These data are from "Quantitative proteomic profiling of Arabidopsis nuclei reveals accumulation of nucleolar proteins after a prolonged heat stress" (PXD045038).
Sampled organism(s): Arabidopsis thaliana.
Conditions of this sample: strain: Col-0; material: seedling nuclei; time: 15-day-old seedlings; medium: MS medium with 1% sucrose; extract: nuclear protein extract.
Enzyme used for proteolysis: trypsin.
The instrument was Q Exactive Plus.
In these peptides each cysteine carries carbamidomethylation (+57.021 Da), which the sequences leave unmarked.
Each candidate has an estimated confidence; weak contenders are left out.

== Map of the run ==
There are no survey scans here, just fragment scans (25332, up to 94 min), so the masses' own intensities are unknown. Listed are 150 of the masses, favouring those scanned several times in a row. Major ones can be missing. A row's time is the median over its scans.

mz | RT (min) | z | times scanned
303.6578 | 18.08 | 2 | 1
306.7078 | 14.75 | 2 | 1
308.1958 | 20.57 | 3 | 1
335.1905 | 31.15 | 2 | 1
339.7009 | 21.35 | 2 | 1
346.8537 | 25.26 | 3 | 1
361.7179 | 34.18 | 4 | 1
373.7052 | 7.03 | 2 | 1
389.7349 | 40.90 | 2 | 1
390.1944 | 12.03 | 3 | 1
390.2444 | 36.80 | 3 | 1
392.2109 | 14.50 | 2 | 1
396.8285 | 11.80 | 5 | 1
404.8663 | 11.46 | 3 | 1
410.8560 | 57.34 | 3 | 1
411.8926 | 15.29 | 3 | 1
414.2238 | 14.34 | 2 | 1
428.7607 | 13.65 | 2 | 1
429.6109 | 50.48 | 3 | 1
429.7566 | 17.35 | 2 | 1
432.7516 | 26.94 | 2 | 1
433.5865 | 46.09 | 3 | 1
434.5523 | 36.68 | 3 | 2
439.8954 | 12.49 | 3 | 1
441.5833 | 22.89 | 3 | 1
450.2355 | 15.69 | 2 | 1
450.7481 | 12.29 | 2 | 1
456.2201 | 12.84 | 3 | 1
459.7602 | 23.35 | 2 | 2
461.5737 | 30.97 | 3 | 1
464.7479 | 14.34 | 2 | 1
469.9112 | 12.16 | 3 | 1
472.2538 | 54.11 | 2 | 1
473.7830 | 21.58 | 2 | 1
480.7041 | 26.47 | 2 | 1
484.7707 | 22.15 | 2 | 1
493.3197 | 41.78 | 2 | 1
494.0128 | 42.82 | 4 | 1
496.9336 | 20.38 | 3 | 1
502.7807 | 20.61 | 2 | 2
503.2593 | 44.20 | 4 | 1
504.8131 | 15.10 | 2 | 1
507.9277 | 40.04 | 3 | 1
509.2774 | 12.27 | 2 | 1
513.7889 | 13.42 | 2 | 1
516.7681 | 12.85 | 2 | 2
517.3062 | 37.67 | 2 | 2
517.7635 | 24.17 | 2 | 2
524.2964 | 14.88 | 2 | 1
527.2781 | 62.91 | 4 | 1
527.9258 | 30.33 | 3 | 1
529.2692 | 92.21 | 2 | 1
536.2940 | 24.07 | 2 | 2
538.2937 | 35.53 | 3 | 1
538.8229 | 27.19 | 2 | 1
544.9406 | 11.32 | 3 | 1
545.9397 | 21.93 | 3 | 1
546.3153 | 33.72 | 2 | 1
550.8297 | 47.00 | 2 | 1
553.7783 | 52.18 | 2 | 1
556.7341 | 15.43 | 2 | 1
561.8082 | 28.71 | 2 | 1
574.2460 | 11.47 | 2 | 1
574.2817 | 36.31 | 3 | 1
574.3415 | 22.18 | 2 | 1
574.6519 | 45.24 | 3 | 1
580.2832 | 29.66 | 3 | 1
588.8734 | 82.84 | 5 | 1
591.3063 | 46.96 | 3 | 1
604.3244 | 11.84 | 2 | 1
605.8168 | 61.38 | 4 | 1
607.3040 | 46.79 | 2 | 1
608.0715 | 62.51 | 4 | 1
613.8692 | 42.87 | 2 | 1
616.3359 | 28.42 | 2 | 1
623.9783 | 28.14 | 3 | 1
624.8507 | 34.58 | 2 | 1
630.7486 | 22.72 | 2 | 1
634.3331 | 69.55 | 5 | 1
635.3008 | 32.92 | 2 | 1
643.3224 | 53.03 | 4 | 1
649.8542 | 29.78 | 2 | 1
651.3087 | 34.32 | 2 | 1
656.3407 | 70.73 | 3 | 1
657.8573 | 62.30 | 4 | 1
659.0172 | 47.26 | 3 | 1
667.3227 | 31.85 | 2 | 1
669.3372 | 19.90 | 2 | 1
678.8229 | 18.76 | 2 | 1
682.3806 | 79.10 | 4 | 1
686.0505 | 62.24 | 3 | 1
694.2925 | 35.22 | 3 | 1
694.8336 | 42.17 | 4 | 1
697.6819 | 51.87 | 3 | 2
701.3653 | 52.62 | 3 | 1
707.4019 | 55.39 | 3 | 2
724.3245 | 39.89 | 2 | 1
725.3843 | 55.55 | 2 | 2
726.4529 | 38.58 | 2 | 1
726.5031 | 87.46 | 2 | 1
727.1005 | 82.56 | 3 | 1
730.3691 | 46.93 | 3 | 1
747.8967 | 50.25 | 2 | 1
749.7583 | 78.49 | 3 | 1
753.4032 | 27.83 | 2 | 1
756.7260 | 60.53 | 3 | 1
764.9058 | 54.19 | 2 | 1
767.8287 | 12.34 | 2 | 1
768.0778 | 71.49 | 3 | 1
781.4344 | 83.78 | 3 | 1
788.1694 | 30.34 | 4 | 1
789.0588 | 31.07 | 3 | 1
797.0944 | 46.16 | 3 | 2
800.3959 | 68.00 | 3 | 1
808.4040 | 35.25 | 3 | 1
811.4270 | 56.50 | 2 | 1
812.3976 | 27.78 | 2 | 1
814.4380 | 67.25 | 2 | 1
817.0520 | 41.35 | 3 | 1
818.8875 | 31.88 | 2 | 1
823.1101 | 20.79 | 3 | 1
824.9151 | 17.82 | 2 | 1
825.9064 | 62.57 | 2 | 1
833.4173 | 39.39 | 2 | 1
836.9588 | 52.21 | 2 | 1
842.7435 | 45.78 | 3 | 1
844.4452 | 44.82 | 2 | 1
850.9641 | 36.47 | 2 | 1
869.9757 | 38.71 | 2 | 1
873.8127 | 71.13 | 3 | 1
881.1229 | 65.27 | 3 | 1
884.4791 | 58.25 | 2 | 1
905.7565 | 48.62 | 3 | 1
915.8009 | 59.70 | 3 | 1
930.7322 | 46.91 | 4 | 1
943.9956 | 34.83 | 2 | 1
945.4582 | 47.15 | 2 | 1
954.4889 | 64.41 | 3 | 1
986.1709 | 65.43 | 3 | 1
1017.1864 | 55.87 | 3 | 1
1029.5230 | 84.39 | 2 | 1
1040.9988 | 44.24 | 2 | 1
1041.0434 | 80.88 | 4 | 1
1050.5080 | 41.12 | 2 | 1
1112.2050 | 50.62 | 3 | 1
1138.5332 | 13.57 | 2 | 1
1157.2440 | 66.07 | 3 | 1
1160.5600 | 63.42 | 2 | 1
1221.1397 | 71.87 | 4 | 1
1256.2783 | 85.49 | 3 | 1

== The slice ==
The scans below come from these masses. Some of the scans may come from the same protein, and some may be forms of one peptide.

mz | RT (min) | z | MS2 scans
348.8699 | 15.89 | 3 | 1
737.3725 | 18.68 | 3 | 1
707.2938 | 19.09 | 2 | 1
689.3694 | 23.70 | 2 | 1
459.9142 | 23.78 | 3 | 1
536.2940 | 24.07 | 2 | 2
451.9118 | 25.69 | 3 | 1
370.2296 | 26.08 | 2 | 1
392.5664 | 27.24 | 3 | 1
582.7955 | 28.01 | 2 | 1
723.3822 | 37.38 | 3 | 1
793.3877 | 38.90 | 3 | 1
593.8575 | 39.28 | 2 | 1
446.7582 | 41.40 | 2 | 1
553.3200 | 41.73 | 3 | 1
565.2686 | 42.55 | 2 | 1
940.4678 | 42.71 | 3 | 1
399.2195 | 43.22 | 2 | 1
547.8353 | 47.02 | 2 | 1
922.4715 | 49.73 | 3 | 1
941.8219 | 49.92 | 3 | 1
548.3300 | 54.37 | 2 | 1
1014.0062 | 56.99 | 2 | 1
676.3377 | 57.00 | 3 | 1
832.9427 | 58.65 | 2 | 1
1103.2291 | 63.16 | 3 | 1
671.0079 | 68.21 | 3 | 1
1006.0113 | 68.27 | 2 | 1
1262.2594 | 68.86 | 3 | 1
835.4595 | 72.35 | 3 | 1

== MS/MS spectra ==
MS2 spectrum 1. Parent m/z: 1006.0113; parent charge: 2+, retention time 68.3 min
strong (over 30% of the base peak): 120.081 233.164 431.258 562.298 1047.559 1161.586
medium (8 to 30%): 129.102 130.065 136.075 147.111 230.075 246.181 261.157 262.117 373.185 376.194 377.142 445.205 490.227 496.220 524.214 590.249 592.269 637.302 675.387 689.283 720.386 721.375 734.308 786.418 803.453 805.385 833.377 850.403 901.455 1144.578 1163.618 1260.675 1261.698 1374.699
Candidates:
* IFDNFNVNPFQLMGQVK	99%
Source protein: 26.5 kDa heat shock protein, mitochondrial (HSP26.5, Q9SSQ8)
Ions assigned: y1 at 147.111; y2 at 246.181; y4 at 431.258; y5 at 562.298; y6 at 675.387; y7 at 803.453; y9 at 1047.559; y10 at 1161.586; y11 at 1260.675; y12 at 1374.699; b2 at 261.157; b3 at 376.194; b4 at 490.227; b5 at 637.302; b7 at 850.403; y1-H2O at 129.102; y7-NH3 at 786.418; y10-NH3 at 1144.578; b6-NH3 at 734.308; b7-NH3 at 833.377; a2 at 233.164; int(DN) at 230.075; int(NF) at 262.117; int(PFQ) at 373.185; int(FDN) at 377.142; int(FDNF) at 524.214; immonium F at 120.081

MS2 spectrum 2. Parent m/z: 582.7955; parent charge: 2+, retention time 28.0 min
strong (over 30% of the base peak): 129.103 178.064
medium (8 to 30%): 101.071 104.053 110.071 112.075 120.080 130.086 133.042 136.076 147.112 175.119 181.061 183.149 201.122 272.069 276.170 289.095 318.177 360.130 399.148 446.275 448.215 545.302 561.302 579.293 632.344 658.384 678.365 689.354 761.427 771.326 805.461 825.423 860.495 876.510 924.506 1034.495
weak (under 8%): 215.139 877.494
Candidates:
* CQAFINLGNK	99%
Source protein: Late embryogenesis abundant (LEA) hydroxyproline-rich glycoprotein family (F22O6_150, Q9SVC8)
Ions assigned: y1 at 147.112; y3 at 318.177; y5 at 545.302; y6 at 658.384; y7 at 805.461; b2 at 289.095; b3 at 360.130; y1-H2O at 129.103; y1-NH3 at 130.086; b2-NH3 at 272.069; a1 at 133.042; immonium Q at 101.071; immonium F at 120.080

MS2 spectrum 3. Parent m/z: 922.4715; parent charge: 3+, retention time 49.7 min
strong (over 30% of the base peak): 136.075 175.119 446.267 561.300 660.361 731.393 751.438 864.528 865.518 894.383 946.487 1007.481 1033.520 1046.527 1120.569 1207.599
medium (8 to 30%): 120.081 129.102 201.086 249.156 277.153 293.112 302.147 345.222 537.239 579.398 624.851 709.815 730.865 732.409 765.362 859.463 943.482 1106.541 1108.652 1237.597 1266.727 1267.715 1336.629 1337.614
Candidates:
* RPLLVGDLPFGTYESSSSQAVDTAVR	99%
Source protein: 3-methyl-2-oxobutanoate hydroxymethyltransferase 1, mitochondrial (KPHMT1, O82357)
Ions assigned: y1 at 175.119; y3 at 345.222; y4 at 446.267; y5 at 561.300; y6 at 660.361; y7 at 731.393; y8 at 859.463; y9 at 946.487; y10 at 1033.520; y11 at 1120.569; y12 at 1207.599; y13 at 1336.629; b5 at 579.398; b7 at 751.438; b8 at 864.528; b10 at 1108.652; b12 at 1266.727; b12-H2O 2+ at 624.851; b24-H2O 2+ at 1237.597; int(YE) at 293.112; int(PFG) at 302.147; immonium F at 120.081; immonium Y at 136.075

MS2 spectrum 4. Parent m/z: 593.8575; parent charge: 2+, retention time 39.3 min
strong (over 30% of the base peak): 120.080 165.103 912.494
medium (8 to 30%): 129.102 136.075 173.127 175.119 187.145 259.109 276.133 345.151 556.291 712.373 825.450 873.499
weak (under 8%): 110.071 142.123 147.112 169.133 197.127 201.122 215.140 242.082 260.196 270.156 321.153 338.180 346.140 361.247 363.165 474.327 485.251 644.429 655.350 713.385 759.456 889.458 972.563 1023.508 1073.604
Candidates:
* ITVNDGILTIK	99%
Source protein: 26.5 kDa heat shock protein, mitochondrial (HSP26.5, Q9SSQ8)
Ions assigned: y1 at 147.112; y2 at 260.196; y3 at 361.247; y4 at 474.327; y6 at 644.429; y7 at 759.456; y8 at 873.499; y9 at 972.563; y10 at 1073.604; b2 at 215.140; b7 at 713.385; y1-H2O at 129.102; b2-H2O at 197.127; a2 at 187.145

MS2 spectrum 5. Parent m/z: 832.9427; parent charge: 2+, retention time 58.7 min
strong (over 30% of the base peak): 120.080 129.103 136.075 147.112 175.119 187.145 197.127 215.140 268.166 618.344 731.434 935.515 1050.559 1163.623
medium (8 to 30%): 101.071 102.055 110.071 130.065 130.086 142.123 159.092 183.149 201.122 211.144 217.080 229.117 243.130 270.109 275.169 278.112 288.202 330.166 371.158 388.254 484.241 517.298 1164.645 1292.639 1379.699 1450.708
Candidates:
* ITASELDGFLTELQK	99%
Source protein: 3-methyl-2-oxobutanoate hydroxymethyltransferase 1, mitochondrial (KPHMT1, O82357)
Ions assigned: y1 at 147.112; y2 at 275.169; y3 at 388.254; y4 at 517.298; y5 at 618.344; y6 at 731.434; y8 at 935.515; y9 at 1050.559; y10 at 1163.623; y12 at 1379.699; b2 at 215.140; y1-H2O at 129.103; y1-NH3 at 130.086; b2-H2O at 197.127; b3-H2O at 268.166; b5-H2O at 484.241; a2 at 187.145; int(LD-CO) at 201.122; int(SE) at 217.080; int(LD) at 229.117; int(SEL) at 330.166; immonium Q at 101.071; immonium E at 102.055; immonium F at 120.080

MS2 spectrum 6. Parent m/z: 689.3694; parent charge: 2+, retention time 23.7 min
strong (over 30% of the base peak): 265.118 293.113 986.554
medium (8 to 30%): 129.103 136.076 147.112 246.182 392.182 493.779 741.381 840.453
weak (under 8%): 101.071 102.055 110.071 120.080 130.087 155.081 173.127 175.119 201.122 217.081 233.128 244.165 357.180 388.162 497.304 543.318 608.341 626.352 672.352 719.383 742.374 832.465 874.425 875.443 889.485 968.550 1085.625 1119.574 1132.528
Candidates:
* YEVPGLTKEDVK	99%
Source protein: 26.5 kDa heat shock protein, mitochondrial (HSP26.5, Q9SSQ8)
Ions assigned: y1 at 147.112; y2 at 246.182; y6 at 719.383; y7 at 832.465; y8 at 889.485; y9 at 986.554; y9 2+ at 493.779; y10 at 1085.625; y10 2+ at 543.318; b2 at 293.113; b3 at 392.182; y1-H2O at 129.103; y1-NH3 at 130.087; y9-H2O at 968.550; b7-H2O at 742.374; a2 at 265.118; int(PG) at 155.081; int(PGLTKE) at 626.352; immonium E at 102.055; immonium Y at 136.076

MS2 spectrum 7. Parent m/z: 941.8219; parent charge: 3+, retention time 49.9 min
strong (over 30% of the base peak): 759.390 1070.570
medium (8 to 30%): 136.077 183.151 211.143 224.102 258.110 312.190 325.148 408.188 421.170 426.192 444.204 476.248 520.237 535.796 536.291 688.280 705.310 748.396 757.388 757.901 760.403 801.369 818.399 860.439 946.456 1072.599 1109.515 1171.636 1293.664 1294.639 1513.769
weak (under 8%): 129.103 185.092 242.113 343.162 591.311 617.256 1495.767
Candidates: unassigned

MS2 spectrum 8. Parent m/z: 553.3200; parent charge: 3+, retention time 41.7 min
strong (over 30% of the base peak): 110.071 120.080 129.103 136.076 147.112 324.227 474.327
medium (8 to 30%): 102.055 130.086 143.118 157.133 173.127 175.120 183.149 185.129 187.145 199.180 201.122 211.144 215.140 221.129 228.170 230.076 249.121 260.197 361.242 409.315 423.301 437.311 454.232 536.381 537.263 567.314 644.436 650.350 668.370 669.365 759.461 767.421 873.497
Against scan 4, this peptide measures about 471.24 Da heavier. Shared peaks include that scan's y1, y2, y3, y4, y6, y7 and y8.
Candidates:
* EDVKITVNDGILTIK	99%
Source protein: 26.5 kDa heat shock protein, mitochondrial (HSP26.5, Q9SSQ8)
Ions assigned: y1 at 147.112; y2 at 260.197; y3 at 361.242; y4 at 474.327; y6 at 644.436; y7 at 759.461; y8 at 873.497; y1-H2O at 129.103; y1-NH3 at 130.086; b4-H2O at 454.232; b5-H2O at 567.314; b6-H2O at 668.370; b7-H2O at 767.421; a1 at 102.055

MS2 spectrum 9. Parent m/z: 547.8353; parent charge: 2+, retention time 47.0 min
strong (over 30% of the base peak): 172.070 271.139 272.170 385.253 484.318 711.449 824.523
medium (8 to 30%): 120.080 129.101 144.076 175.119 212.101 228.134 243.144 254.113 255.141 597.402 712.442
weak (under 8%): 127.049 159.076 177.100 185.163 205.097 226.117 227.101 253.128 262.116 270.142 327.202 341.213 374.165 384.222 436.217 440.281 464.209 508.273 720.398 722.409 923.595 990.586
Candidates:
* NGVLNLVIPR	99%
Source protein: 26.5 kDa heat shock protein, mitochondrial (HSP26.5, Q9SSQ8)
Ions assigned: y1 at 175.119; y2 at 272.170; y3 at 385.253; y4 at 484.318; y5 at 597.402; y6 at 711.449; y7 at 824.523; y8 at 923.595; b2 at 172.070; b3 at 271.139; b4 at 384.222; y2-NH3 at 255.141; b3-H2O at 253.128; b3-NH3 at 254.113; a2 at 144.076; a3 at 243.144; int(LN) at 228.134; int(VLN) at 327.202; int(VLNL) at 440.281

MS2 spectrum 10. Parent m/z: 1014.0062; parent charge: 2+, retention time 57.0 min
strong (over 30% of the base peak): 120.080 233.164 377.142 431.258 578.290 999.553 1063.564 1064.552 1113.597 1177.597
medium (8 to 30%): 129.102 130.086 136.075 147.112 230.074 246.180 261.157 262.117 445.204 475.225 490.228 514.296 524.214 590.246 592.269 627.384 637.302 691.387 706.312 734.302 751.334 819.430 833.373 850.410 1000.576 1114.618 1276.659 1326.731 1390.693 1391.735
Relative to scan 1, this peptide measures about 15.99 Da heavier. Recurring here: that scan's b2, b4, b5, b7, y1, y2 and y4. Moved by the same mass: that scan's y5 to 578.290, y6 to 691.387, y7 to 819.430, y9 to 1063.564, y10 to 1177.597.
Candidates:
* IFDNFNVNPFQLM[Oxidation]GQVK	99%
Source protein: 26.5 kDa heat shock protein, mitochondrial (HSP26.5, Q9SSQ8)
Ions assigned: y1 at 147.112; y2 at 246.180; y4 at 431.258; y5 at 578.290; y6 at 691.387; y7 at 819.430; y9 at 1063.564; y10 at 1177.597; y11 at 1276.659; y12 at 1390.693; b2 at 261.157; b4 at 490.228; b5 at 637.302; b6 at 751.334; b7 at 850.410; y1-H2O at 129.102; y1-NH3 at 130.086; y5-CH4SO at 514.296; y9-CH4SO at 999.553; y10-CH4SO at 1113.597; b6-NH3 at 734.302; b7-NH3 at 833.373; a2 at 233.164; int(DN) at 230.074; int(NF) at 262.117; int(FDN) at 377.142; int(NFNV) at 475.225; int(FDNF) at 524.214; immonium F at 120.080

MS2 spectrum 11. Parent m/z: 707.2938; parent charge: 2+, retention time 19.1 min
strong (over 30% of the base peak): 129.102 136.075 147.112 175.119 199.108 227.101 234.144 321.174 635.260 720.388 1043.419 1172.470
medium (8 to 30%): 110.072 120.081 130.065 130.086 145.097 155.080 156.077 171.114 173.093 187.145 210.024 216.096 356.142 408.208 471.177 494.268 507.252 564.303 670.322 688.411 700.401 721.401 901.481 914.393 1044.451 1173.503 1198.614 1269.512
Candidates:
* GSPEEDEYWSSK	99%
Source protein: 26.5 kDa heat shock protein, mitochondrial (HSP26.5, Q9SSQ8)
Ions assigned: y1 at 147.112; y2 at 234.144; y3 at 321.174; y4 at 507.252; y5 at 670.322; y7 at 914.393; y8 at 1043.419; y9 at 1172.470; y10 at 1269.512; y10 2+ at 635.260; y1-H2O at 129.102; y1-NH3 at 130.086; int(PEE) at 356.142; immonium Y at 136.075

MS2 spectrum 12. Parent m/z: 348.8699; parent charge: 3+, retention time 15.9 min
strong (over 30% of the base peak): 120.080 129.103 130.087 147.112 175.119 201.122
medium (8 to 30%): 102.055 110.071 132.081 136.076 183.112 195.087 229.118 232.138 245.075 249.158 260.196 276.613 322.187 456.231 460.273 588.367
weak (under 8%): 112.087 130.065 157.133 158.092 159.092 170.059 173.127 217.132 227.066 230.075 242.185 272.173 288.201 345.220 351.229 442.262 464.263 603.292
Candidates:
* VEDIKAELK	99%
Source protein: 26.5 kDa heat shock protein, mitochondrial (HSP26.5, Q9SSQ8)
Ions assigned: y1 at 147.112; y2 at 260.196; y4 at 460.273; y5 at 588.367; y6 2+ at 351.229; b2 at 229.118; y1-H2O at 129.103; y1-NH3 at 130.087; y2-H2O at 242.185; y4-H2O at 442.262; y8-H2O 2+ at 464.263; a2 at 201.122; immonium E at 102.055

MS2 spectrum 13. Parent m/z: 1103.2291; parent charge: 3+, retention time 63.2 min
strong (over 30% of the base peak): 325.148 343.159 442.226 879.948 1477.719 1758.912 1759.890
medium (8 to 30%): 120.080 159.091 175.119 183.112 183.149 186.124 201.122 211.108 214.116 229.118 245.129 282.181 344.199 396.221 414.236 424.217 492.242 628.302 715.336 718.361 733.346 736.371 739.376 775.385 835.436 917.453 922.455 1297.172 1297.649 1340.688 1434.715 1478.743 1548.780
Candidates:
* EVNVWSPFVYGTAVPIAPYNSVALGEEKDR	90%
Source protein: Late embryogenesis abundant (LEA) hydroxyproline-rich glycoprotein family (F22O6_150, Q9SVC8)
Ions assigned: y1 at 175.119; y6 at 733.346; y8 at 917.453; y13 at 1477.719; y13 2+ at 739.376; y14 at 1548.780; y16 at 1758.912; y16 2+ at 879.948; y24 2+ at 1297.172; y25 2+ at 1340.688; b2 at 229.118; b3 at 343.159; b4 at 442.226; b5 at 628.302; b6 at 715.336; b16 at 1759.890; b2-H2O at 211.108; b3-H2O at 325.148; b4-H2O at 424.217; a2 at 201.122; a4 at 414.236; int(VN-CO) at 186.124; int(VN) at 214.116; int(PF) at 245.129; int(PIA) at 282.181; immonium F at 120.080; immonium W at 159.091

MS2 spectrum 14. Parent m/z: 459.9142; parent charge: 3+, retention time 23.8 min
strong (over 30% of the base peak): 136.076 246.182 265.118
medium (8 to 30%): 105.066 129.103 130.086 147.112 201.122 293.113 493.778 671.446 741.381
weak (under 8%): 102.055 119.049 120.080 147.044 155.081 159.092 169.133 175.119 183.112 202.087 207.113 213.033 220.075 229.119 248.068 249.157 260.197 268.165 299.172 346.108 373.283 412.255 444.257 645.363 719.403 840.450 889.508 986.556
The same neutral mass as scan 6, at another charge and at about the same time. The peaks in common include that scan's b2, y1, y2, y9 and y9 2+.
Candidates:
* YEVPGLTKEDVK	99%
Source protein: 26.5 kDa heat shock protein, mitochondrial (HSP26.5, Q9SSQ8)
Ions assigned: y1 at 147.112; y2 at 246.182; y6 at 719.403; y8 at 889.508; y9 at 986.556; y9 2+ at 493.778; b2 at 293.113; y1-H2O at 129.103; y1-NH3 at 130.086; a2 at 265.118; int(PG) at 155.081; int(EV-CO) at 201.122; int(EV) at 229.119; int(PGL) at 268.165; immonium E at 102.055; immonium Y at 136.076

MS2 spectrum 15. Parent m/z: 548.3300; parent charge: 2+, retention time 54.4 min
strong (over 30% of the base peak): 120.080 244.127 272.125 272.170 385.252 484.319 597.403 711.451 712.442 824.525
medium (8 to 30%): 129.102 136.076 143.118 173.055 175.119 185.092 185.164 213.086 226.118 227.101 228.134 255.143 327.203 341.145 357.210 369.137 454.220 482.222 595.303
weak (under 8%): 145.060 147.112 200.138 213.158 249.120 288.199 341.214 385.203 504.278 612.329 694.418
Compared with scan 9, this peptide measures about 0.99 Da heavier. The peaks in common include that scan's y1, y2, y3, y4, y5, y6 and y7. Shifted by that mass: scan 9's b2 to 173.055, b3 to 272.125, b4 to 385.203.
Candidates:
* N[Deamidated]GVLNLVIPR	98%
Source protein: 26.5 kDa heat shock protein, mitochondrial (HSP26.5, Q9SSQ8)
Ions assigned: y1 at 175.119; y2 at 272.170; y3 at 385.252; y4 at 484.319; y5 at 597.403; y6 at 711.451; y7 at 824.525; b2 at 173.055; b3 at 272.125; b4 at 385.203; b6 at 612.329; y2-NH3 at 255.143; y6-NH3 at 694.418; b5-NH3 at 482.222; b6-NH3 at 595.303; a2 at 145.060; a3 at 244.127; a4 at 357.210; int(VL-CO) at 185.164; int(LN-CO) at 200.138; int(VL) at 213.158; int(LN) at 228.134; int(LNL) at 341.214

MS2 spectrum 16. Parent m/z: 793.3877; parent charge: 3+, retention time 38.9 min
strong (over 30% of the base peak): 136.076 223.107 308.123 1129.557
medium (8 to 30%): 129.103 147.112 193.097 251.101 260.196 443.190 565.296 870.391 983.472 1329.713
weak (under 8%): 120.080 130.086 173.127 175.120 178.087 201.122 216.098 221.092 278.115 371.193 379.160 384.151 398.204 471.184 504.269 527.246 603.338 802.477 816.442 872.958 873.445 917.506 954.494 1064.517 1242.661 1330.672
Candidates:
* SYGYYNTSLSLPDDAKVEDIK	99%
Source protein: 26.5 kDa heat shock protein, mitochondrial (HSP26.5, Q9SSQ8)
Ions assigned: y1 at 147.112; y2 at 260.196; y4 at 504.269; y5 at 603.338; y7 at 802.477; y8 at 917.506; y10 at 1129.557; y10 2+ at 565.296; y11 at 1242.661; y12 at 1329.713; y16 2+ at 872.958; y17 2+ at 954.494; y19 2+ at 1064.517; b2 at 251.101; b3 at 308.123; b4 at 471.184; y1-H2O at 129.103; y1-NH3 at 130.086; a2 at 223.107; int(SL-CO) at 173.127; int(YG-CO) at 193.097; int(SL) at 201.122; int(NT) at 216.098; int(YG) at 221.092; int(YN) at 278.115; int(YNT) at 379.160; int(PDDAK) at 527.246; immonium Y at 136.076

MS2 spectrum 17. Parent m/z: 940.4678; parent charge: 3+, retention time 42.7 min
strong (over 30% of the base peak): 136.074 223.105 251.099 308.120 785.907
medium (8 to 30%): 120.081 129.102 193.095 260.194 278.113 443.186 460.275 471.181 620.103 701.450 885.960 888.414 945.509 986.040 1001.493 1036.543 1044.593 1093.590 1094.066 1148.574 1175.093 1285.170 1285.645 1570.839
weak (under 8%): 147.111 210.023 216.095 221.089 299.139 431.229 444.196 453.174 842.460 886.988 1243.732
Against scan 16, the neutral mass is about 441.24 Da heavier. Recurring here: scan 16's b2, b3, b4, y1 and y2. Shifted by that mass, divided by the ion's charge: scan 16's y4 to 945.509 (y8 here), y5 to 1044.593 (y9 here), y7 to 1243.732 (y11 here), y10 2+ to 785.907 (y14 2+ here), y16 2+ to 1093.590 (y20 2+ here).
Candidates:
* SYGYYNTSLSLPDDAKVEDIKAELK	99%
Source protein: 26.5 kDa heat shock protein, mitochondrial (HSP26.5, Q9SSQ8)
Ions assigned: y1 at 147.111; y2 at 260.194; y4 at 460.275; y6 at 701.450; y8 at 945.509; y9 at 1044.593; y11 at 1243.732; y14 at 1570.839; y14 2+ at 785.907; y15 2+ at 842.460; y16 2+ at 885.960; y18 2+ at 986.040; y19 2+ at 1036.543; y20 2+ at 1093.590; y21 2+ at 1175.093; y23 2+ at 1285.170; b2 at 251.099; b3 at 308.120; b4 at 471.181; b16 2+ at 888.414; y1-H2O at 129.102; b4-H2O at 453.174; a2 at 223.105; a4 at 443.186; int(YG-CO) at 193.095; int(NT) at 216.095; int(YG) at 221.089; int(YN) at 278.113; immonium Y at 136.074

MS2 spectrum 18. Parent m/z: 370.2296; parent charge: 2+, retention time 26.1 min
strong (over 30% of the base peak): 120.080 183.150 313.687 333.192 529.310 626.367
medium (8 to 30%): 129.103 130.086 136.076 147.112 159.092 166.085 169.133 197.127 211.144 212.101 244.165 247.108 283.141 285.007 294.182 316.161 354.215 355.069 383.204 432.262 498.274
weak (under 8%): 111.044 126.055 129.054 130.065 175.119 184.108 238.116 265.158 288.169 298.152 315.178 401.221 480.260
Candidates:
* LPGPSLR	75%
* another sequence or form	25%
Source protein: RNA polymerase II subunit A C-terminal domain phosphatase SSU72 (AXX17_At1g68100, A0A178WB11), if the peptide is right
Ions assigned: y1 at 175.119; y5 at 529.310; y5 2+ at 265.158; y6 at 626.367; y6 2+ at 313.687; b2 at 211.144; a2 at 183.150

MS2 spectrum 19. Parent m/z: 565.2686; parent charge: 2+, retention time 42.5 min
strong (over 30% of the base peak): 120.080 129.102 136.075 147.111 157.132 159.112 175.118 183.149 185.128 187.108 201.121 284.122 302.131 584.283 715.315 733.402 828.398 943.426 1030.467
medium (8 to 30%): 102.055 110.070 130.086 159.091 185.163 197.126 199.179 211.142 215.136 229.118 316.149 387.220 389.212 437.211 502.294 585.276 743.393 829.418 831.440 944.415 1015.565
Candidates:
* VSDIMFFDR	99%
Source protein: Protein TOC75-3, chloroplastic (TOC75-3, Q9STE8)
Ions assigned: y1 at 175.118; y3 at 437.211; y4 at 584.283; y5 at 715.315; y6 at 828.398; y7 at 943.426; y8 at 1030.467; b2 at 187.108; b3 at 302.131; b3-H2O at 284.122; a2 at 159.112; int(DI-CO) at 201.121; int(DI) at 229.118; int(SDI) at 316.149; immonium F at 120.080

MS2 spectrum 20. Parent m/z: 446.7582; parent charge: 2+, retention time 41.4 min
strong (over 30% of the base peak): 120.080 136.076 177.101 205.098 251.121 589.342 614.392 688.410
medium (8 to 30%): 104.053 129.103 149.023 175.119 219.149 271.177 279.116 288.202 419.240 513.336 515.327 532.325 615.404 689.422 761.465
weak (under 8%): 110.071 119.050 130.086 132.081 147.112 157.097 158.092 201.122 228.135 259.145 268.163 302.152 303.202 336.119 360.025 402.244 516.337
Candidates:
* GFVGLMIR	99%
Source protein: Late embryogenesis abundant (LEA) hydroxyproline-rich glycoprotein family (F22O6_150, Q9SVC8)
Ions assigned: y1 at 175.119; y2 at 288.202; y3 at 419.240; y4 at 532.325; y5 at 589.342; y6 at 688.410; b2 at 205.098; y1-NH3 at 158.092; y2-NH3 at 271.177; a2 at 177.101; int(VG-CO) at 129.103; int(VG) at 157.097; int(GLM) at 302.152; immonium M at 104.053; immonium F at 120.080

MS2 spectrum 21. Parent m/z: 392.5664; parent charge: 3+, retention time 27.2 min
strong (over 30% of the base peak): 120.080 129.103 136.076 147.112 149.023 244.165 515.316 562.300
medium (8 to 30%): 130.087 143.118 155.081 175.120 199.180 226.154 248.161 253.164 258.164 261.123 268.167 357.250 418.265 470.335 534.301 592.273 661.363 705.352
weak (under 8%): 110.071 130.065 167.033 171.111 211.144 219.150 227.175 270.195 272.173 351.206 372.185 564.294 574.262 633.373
Candidates:
* LRYEVPGLTK	99%
Source protein: 26.5 kDa heat shock protein, mitochondrial (HSP26.5, Q9SSQ8)
Ions assigned: y1 at 147.112; y2 at 248.161; y4 at 418.265; y5 at 515.316; y5 2+ at 258.164; b2 at 270.195; b4 at 562.300; b5 at 661.363; y1-H2O at 129.103; y1-NH3 at 130.087; b2-NH3 at 253.164; a4 at 534.301; a5 at 633.373; int(PGL) at 268.167; immonium Y at 136.076

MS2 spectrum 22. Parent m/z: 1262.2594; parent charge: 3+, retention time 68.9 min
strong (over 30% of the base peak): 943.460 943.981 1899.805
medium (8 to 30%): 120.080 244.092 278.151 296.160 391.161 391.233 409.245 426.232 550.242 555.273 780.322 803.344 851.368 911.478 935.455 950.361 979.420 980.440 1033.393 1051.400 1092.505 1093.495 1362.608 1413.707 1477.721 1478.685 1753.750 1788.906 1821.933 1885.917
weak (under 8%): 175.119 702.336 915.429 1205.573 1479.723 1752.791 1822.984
Candidates:
* NTDDHGYFTPTLNEFFPPTIGNTLIQATENM[Oxidation]NR	90%
Source protein: 26.5 kDa heat shock protein, mitochondrial (HSP26.5, Q9SSQ8)
Ions assigned: y1 at 175.119; y4 at 550.242; y6 at 780.322; y7 at 851.368; y8 at 979.420; y9 at 1092.505; y10 at 1205.573; y13 at 1477.721; y16 at 1788.906; y17 at 1885.917; y17 2+ at 943.460; b8 at 950.361; b9 at 1051.400; b12 at 1362.608; b14 2+ at 803.344; b16 at 1899.805; y8-CH4SO at 915.429; y12-NH3 2+ at 702.336; y13-CH4SO at 1413.707; y17-CH4SO at 1821.933; y17-CH4SO 2+ at 911.478; b9-H2O at 1033.393; int(NE) at 244.092; int(PPT-H2O) at 278.151; int(PPT) at 296.160; int(NEF) at 391.161; int(PPTI) at 409.245; int(PTLN) at 426.232; int(PTLNE) at 555.273; immonium F at 120.080

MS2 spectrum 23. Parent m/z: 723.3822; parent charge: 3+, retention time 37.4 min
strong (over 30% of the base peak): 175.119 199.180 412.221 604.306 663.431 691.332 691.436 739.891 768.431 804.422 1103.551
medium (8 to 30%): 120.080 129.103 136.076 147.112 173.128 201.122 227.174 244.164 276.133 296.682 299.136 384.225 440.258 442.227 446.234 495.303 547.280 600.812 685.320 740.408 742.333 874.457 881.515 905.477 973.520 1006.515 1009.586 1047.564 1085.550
Candidates:
* LLPSGGISADGPPTTLSGTGVDR	99%
Source protein: Protein TOC75-3, chloroplastic (TOC75-3, Q9STE8)
Ions assigned: y1 at 175.119; y4 at 446.234; y5 at 547.280; y6 at 604.306; y7 at 691.332; y8 at 804.422; y9 at 905.477; y10 at 1006.515; y11 at 1103.551; y12 2+ at 600.812; b2 at 227.174; y11-H2O at 1085.550; b12-H2O at 1047.564; a2 at 199.180; int(IS-CO) at 173.128; int(IS) at 201.122; int(PSGG) at 299.136

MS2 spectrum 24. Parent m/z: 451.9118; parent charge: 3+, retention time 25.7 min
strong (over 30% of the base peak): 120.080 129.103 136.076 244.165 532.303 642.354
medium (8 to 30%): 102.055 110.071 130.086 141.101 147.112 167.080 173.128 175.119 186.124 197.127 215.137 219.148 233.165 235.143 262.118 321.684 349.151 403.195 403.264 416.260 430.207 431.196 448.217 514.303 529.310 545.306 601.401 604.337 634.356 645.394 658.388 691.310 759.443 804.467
Candidates:
* QGYVFNIEAGKK	99%
Source protein: Protein TOC75-3, chloroplastic (TOC75-3, Q9STE8)
Ions assigned: y1 at 147.112; y4 at 403.264; y5 at 532.303; y6 at 645.394; y7 at 759.443; b3 at 349.151; b4 at 448.217; y1-H2O at 129.103; y1-NH3 at 130.086; y5-H2O at 514.303; y11-H2O 2+ at 604.337; b4-H2O at 430.207; b4-NH3 at 431.196; b6-H2O at 691.310; int(GK) at 186.124; int(FN) at 262.118; immonium E at 102.055; immonium F at 120.080; immonium Y at 136.076

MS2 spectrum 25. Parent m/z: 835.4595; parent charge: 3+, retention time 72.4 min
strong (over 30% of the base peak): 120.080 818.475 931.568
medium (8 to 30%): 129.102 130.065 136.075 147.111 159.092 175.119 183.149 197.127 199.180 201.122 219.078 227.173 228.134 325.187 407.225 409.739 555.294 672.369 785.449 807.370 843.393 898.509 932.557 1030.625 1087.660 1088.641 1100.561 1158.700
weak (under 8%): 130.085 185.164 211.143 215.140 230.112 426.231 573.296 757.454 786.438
Candidates:
* LLSETQLLSDVM[Oxidation]AGVIPLNTFVK	99%
Source protein: Late embryogenesis abundant protein LEA-2 subgroup domain-containing protein (Q8LE22)
Ions assigned: y1 at 147.111; y3 2+ at 197.127; y7 at 818.475; y7 2+ at 409.739; y8 at 931.568; y9 at 1030.625; y10 at 1087.660; y11 at 1158.700; b2 at 227.173; b6 at 672.369; b7 at 785.449; b8 at 898.509; b10 at 1100.561; y1-H2O at 129.102; y1-NH3 at 130.085; a2 at 199.180; int(IP-CO) at 183.149; int(LS) at 201.122; int(IP) at 211.143; int(M[Oxidation]A) at 219.078; int(LN) at 228.134; int(TQ) at 230.112; int(PLN) at 325.187; int(PLNT) at 426.231; int(PLNTF) at 573.296; immonium F at 120.080

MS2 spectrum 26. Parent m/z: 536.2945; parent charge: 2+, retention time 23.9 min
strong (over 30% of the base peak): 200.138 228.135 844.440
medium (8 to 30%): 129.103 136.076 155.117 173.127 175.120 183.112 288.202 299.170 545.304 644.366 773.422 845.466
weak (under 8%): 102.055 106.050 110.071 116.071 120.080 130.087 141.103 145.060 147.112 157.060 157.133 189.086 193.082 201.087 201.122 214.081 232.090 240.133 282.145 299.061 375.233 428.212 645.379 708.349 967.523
Candidates:
* NIAEVGAEIR	99%
Source protein: Protein TOC75-3, chloroplastic (TOC75-3, Q9STE8)
Ions assigned: y1 at 175.120; y2 at 288.202; y5 at 545.304; y6 at 644.366; y7 at 773.422; y8 at 844.440; b2 at 228.135; b3 at 299.170; b4 at 428.212; b3-NH3 at 282.145; a2 at 200.138; int(AE) at 201.087; immonium E at 102.055

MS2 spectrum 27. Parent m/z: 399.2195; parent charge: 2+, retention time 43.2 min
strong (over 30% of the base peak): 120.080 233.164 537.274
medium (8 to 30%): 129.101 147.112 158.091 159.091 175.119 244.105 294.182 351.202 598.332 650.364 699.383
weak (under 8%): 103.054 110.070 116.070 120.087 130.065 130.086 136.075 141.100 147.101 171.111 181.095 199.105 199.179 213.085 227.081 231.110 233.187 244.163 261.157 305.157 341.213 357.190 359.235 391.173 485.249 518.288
Candidates: unknown

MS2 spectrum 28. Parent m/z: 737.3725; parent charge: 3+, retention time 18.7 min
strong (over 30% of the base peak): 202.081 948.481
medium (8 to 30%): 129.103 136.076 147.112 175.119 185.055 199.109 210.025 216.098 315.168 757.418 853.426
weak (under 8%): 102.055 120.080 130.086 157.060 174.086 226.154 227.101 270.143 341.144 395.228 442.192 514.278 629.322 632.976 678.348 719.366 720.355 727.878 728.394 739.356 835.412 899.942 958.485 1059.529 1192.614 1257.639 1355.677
Candidates:
* SNLPENTVYGGPKPQNPNQR	99%
Source protein: 3-methyl-2-oxobutanoate hydroxymethyltransferase 1, mitochondrial (KPHMT1, O82357)
Ions assigned: y1 at 175.119; y4 at 514.278; y7 at 853.426; y11 at 1192.614; y12 at 1355.677; y12 2+ at 678.348; y15 2+ at 835.412; y16 2+ at 899.942; y17 2+ at 948.481; b2 at 202.081; b3 at 315.168; b14 2+ at 727.878; y6-NH3 at 739.356; b2-NH3 at 185.055; b14-NH3 2+ at 719.366; a2 at 174.086; int(PE-CO) at 199.109; int(NT) at 216.098; int(PK) at 226.154; int(PE) at 227.101; int(PEN) at 341.144; int(PENT) at 442.192; immonium E at 102.055; immonium Y at 136.076

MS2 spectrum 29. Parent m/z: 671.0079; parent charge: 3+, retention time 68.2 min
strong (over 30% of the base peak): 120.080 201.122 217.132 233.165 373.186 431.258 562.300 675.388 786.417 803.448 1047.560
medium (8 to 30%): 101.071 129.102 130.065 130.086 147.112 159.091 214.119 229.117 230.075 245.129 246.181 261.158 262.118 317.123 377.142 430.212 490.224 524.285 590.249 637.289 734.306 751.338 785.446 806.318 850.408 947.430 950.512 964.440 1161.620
The same neutral mass as scan 1, at another charge and at about the same time. The peaks in common include that scan's b7, y1, y2, y4, y5, y6, y7 and y9.
Candidates:
* IFDNFNVNPFQLMGQVK	99%
Source protein: 26.5 kDa heat shock protein, mitochondrial (HSP26.5, Q9SSQ8)
Ions assigned: y1 at 147.112; y2 at 246.181; y4 at 431.258; y5 at 562.300; y6 at 675.388; y7 at 803.448; y8 at 950.512; y9 at 1047.560; y9 2+ at 524.285; y10 at 1161.620; b2 at 261.158; b4 at 490.224; b5 at 637.289; b6 at 751.338; b7 at 850.408; b8 at 964.440; y1-H2O at 129.102; y1-NH3 at 130.086; y7-NH3 at 786.417; b6-NH3 at 734.306; b8-NH3 at 947.430; a2 at 233.165; int(NV) at 214.119; int(PF-CO) at 217.132; int(DN) at 230.075; int(PF) at 245.129; int(NF) at 262.118; int(PFQ) at 373.186; int(FDN) at 377.142; int(QLMG) at 430.212; immonium Q at 101.071; immonium F at 120.080

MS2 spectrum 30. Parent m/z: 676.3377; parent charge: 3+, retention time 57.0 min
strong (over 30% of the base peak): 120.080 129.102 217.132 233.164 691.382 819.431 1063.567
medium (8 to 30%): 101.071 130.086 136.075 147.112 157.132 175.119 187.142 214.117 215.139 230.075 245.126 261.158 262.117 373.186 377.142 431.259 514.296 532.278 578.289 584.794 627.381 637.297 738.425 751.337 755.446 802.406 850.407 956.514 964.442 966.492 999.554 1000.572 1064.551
Same neutral mass as scan 10, at another charge and at about the same time. Shared peaks include scan 10's b6, b7, y1, y4, y5, y6, y7 and y9.
Candidates:
* IFDNFNVNPFQLM[Oxidation]GQVK	99%
Source protein: 26.5 kDa heat shock protein, mitochondrial (HSP26.5, Q9SSQ8)
Ions assigned: y1 at 147.112; y4 at 431.259; y5 at 578.289; y6 at 691.382; y7 at 819.431; y8 at 966.492; y9 at 1063.567; y9 2+ at 532.278; b2 at 261.158; b5 at 637.297; b6 at 751.337; b7 at 850.407; b8 at 964.442; y1-H2O at 129.102; y1-NH3 at 130.086; y5-CH4SO at 514.296; y6-CH4SO at 627.381; y7-NH3 at 802.406; y9-CH4SO at 999.554; a2 at 233.164; int(NV) at 214.117; int(PF-CO) at 217.132; int(DN) at 230.075; int(PF) at 245.126; int(NF) at 262.117; int(PFQ) at 373.186; int(FDN) at 377.142; immonium Q at 101.071; immonium F at 120.080

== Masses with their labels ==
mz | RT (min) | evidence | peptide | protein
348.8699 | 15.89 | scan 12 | VEDIKAELK | HSP26.5
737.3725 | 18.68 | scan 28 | SNLPENTVYGGPKPQNPNQR | KPHMT1
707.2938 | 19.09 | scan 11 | GSPEEDEYWSSK | HSP26.5
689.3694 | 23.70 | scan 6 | YEVPGLTKEDVK | HSP26.5
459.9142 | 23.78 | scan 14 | YEVPGLTKEDVK | HSP26.5
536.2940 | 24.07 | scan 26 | NIAEVGAEIR | TOC75-3
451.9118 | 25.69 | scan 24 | QGYVFNIEAGKK | TOC75-3
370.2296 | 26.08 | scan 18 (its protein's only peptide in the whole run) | LPGPSLR (uncertain) | RNA polymerase II subunit A C-terminal domain phosphatase SSU72 (A0A178WB11), if the peptide is right (rests on one peptide)
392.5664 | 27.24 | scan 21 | LRYEVPGLTK | HSP26.5
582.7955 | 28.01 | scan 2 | CQAFINLGNK | Late embryogenesis abundant (LEA) hydroxyproline-rich glycoprotein family (Q9SVC8)
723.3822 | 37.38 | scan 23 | LLPSGGISADGPPTTLSGTGVDR | TOC75-3
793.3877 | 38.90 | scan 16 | SYGYYNTSLSLPDDAKVEDIK | HSP26.5
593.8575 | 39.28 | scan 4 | ITVNDGILTIK | HSP26.5
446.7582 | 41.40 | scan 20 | GFVGLMIR | Late embryogenesis abundant (LEA) hydroxyproline-rich glycoprotein family (Q9SVC8)
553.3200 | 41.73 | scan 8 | EDVKITVNDGILTIK | HSP26.5
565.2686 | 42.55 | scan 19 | VSDIMFFDR | TOC75-3
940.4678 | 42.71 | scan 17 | SYGYYNTSLSLPDDAKVEDIKAELK | HSP26.5
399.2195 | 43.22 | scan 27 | unknown | -
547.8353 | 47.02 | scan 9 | NGVLNLVIPR | HSP26.5
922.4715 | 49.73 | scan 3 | RPLLVGDLPFGTYESSSSQAVDTAVR | KPHMT1
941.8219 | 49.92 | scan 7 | unknown | -
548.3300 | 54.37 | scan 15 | N[Deamidated]GVLNLVIPR | HSP26.5
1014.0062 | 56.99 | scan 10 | IFDNFNVNPFQLM[Oxidation]GQVK | HSP26.5
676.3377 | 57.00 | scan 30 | IFDNFNVNPFQLM[Oxidation]GQVK | HSP26.5
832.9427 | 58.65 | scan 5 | ITASELDGFLTELQK | KPHMT1
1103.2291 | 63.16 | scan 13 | EVNVWSPFVYGTAVPIAPYNSVALGEEKDR | Late embryogenesis abundant (LEA) hydroxyproline-rich glycoprotein family (Q9SVC8)
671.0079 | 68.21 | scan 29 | IFDNFNVNPFQLMGQVK | HSP26.5
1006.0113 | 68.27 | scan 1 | IFDNFNVNPFQLMGQVK | HSP26.5
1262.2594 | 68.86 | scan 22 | NTDDHGYFTPTLNEFFPPTIGNTLIQATENM[Oxidation]NR | HSP26.5
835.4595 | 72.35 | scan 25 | LLSETQLLSDVM[Oxidation]AGVIPLNTFVK | Late embryogenesis abundant protein LEA-2 subgroup domain-containing protein (Q8LE22)

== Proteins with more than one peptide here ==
- Scans 1, 4, 6, 8, 9, 10, 11, 12, 14, 15, 16, 17, 21, 22, 29 and 30: 11 peptides of 26.5 kDa heat shock protein, mitochondrial (HSP26.5, Q9SSQ8). These scans cover residues 81-130, 138-162 and 172-218 of its 232 residues.
- Scans 2, 13 and 20: 3 peptides of Late embryogenesis abundant (LEA) hydroxyproline-rich glycoprotein family (F22O6_150, Q9SVC8). These scans cover residues 116-153 and 176-185 of its 208 residues.
- Scans 3, 5 and 28: 3 peptides of 3-methyl-2-oxobutanoate hydroxymethyltransferase 1, mitochondrial (KPHMT1, O82357). These scans cover residues 22-41, 116-141 and 312-326 of its 347 residues.
- Scans 19, 23, 24 and 26: 4 peptides of Protein TOC75-3, chloroplastic (TOC75-3, Q9STE8). These scans cover residues 172-180, 400-411, 604-626 and 736-745 of its 818 residues.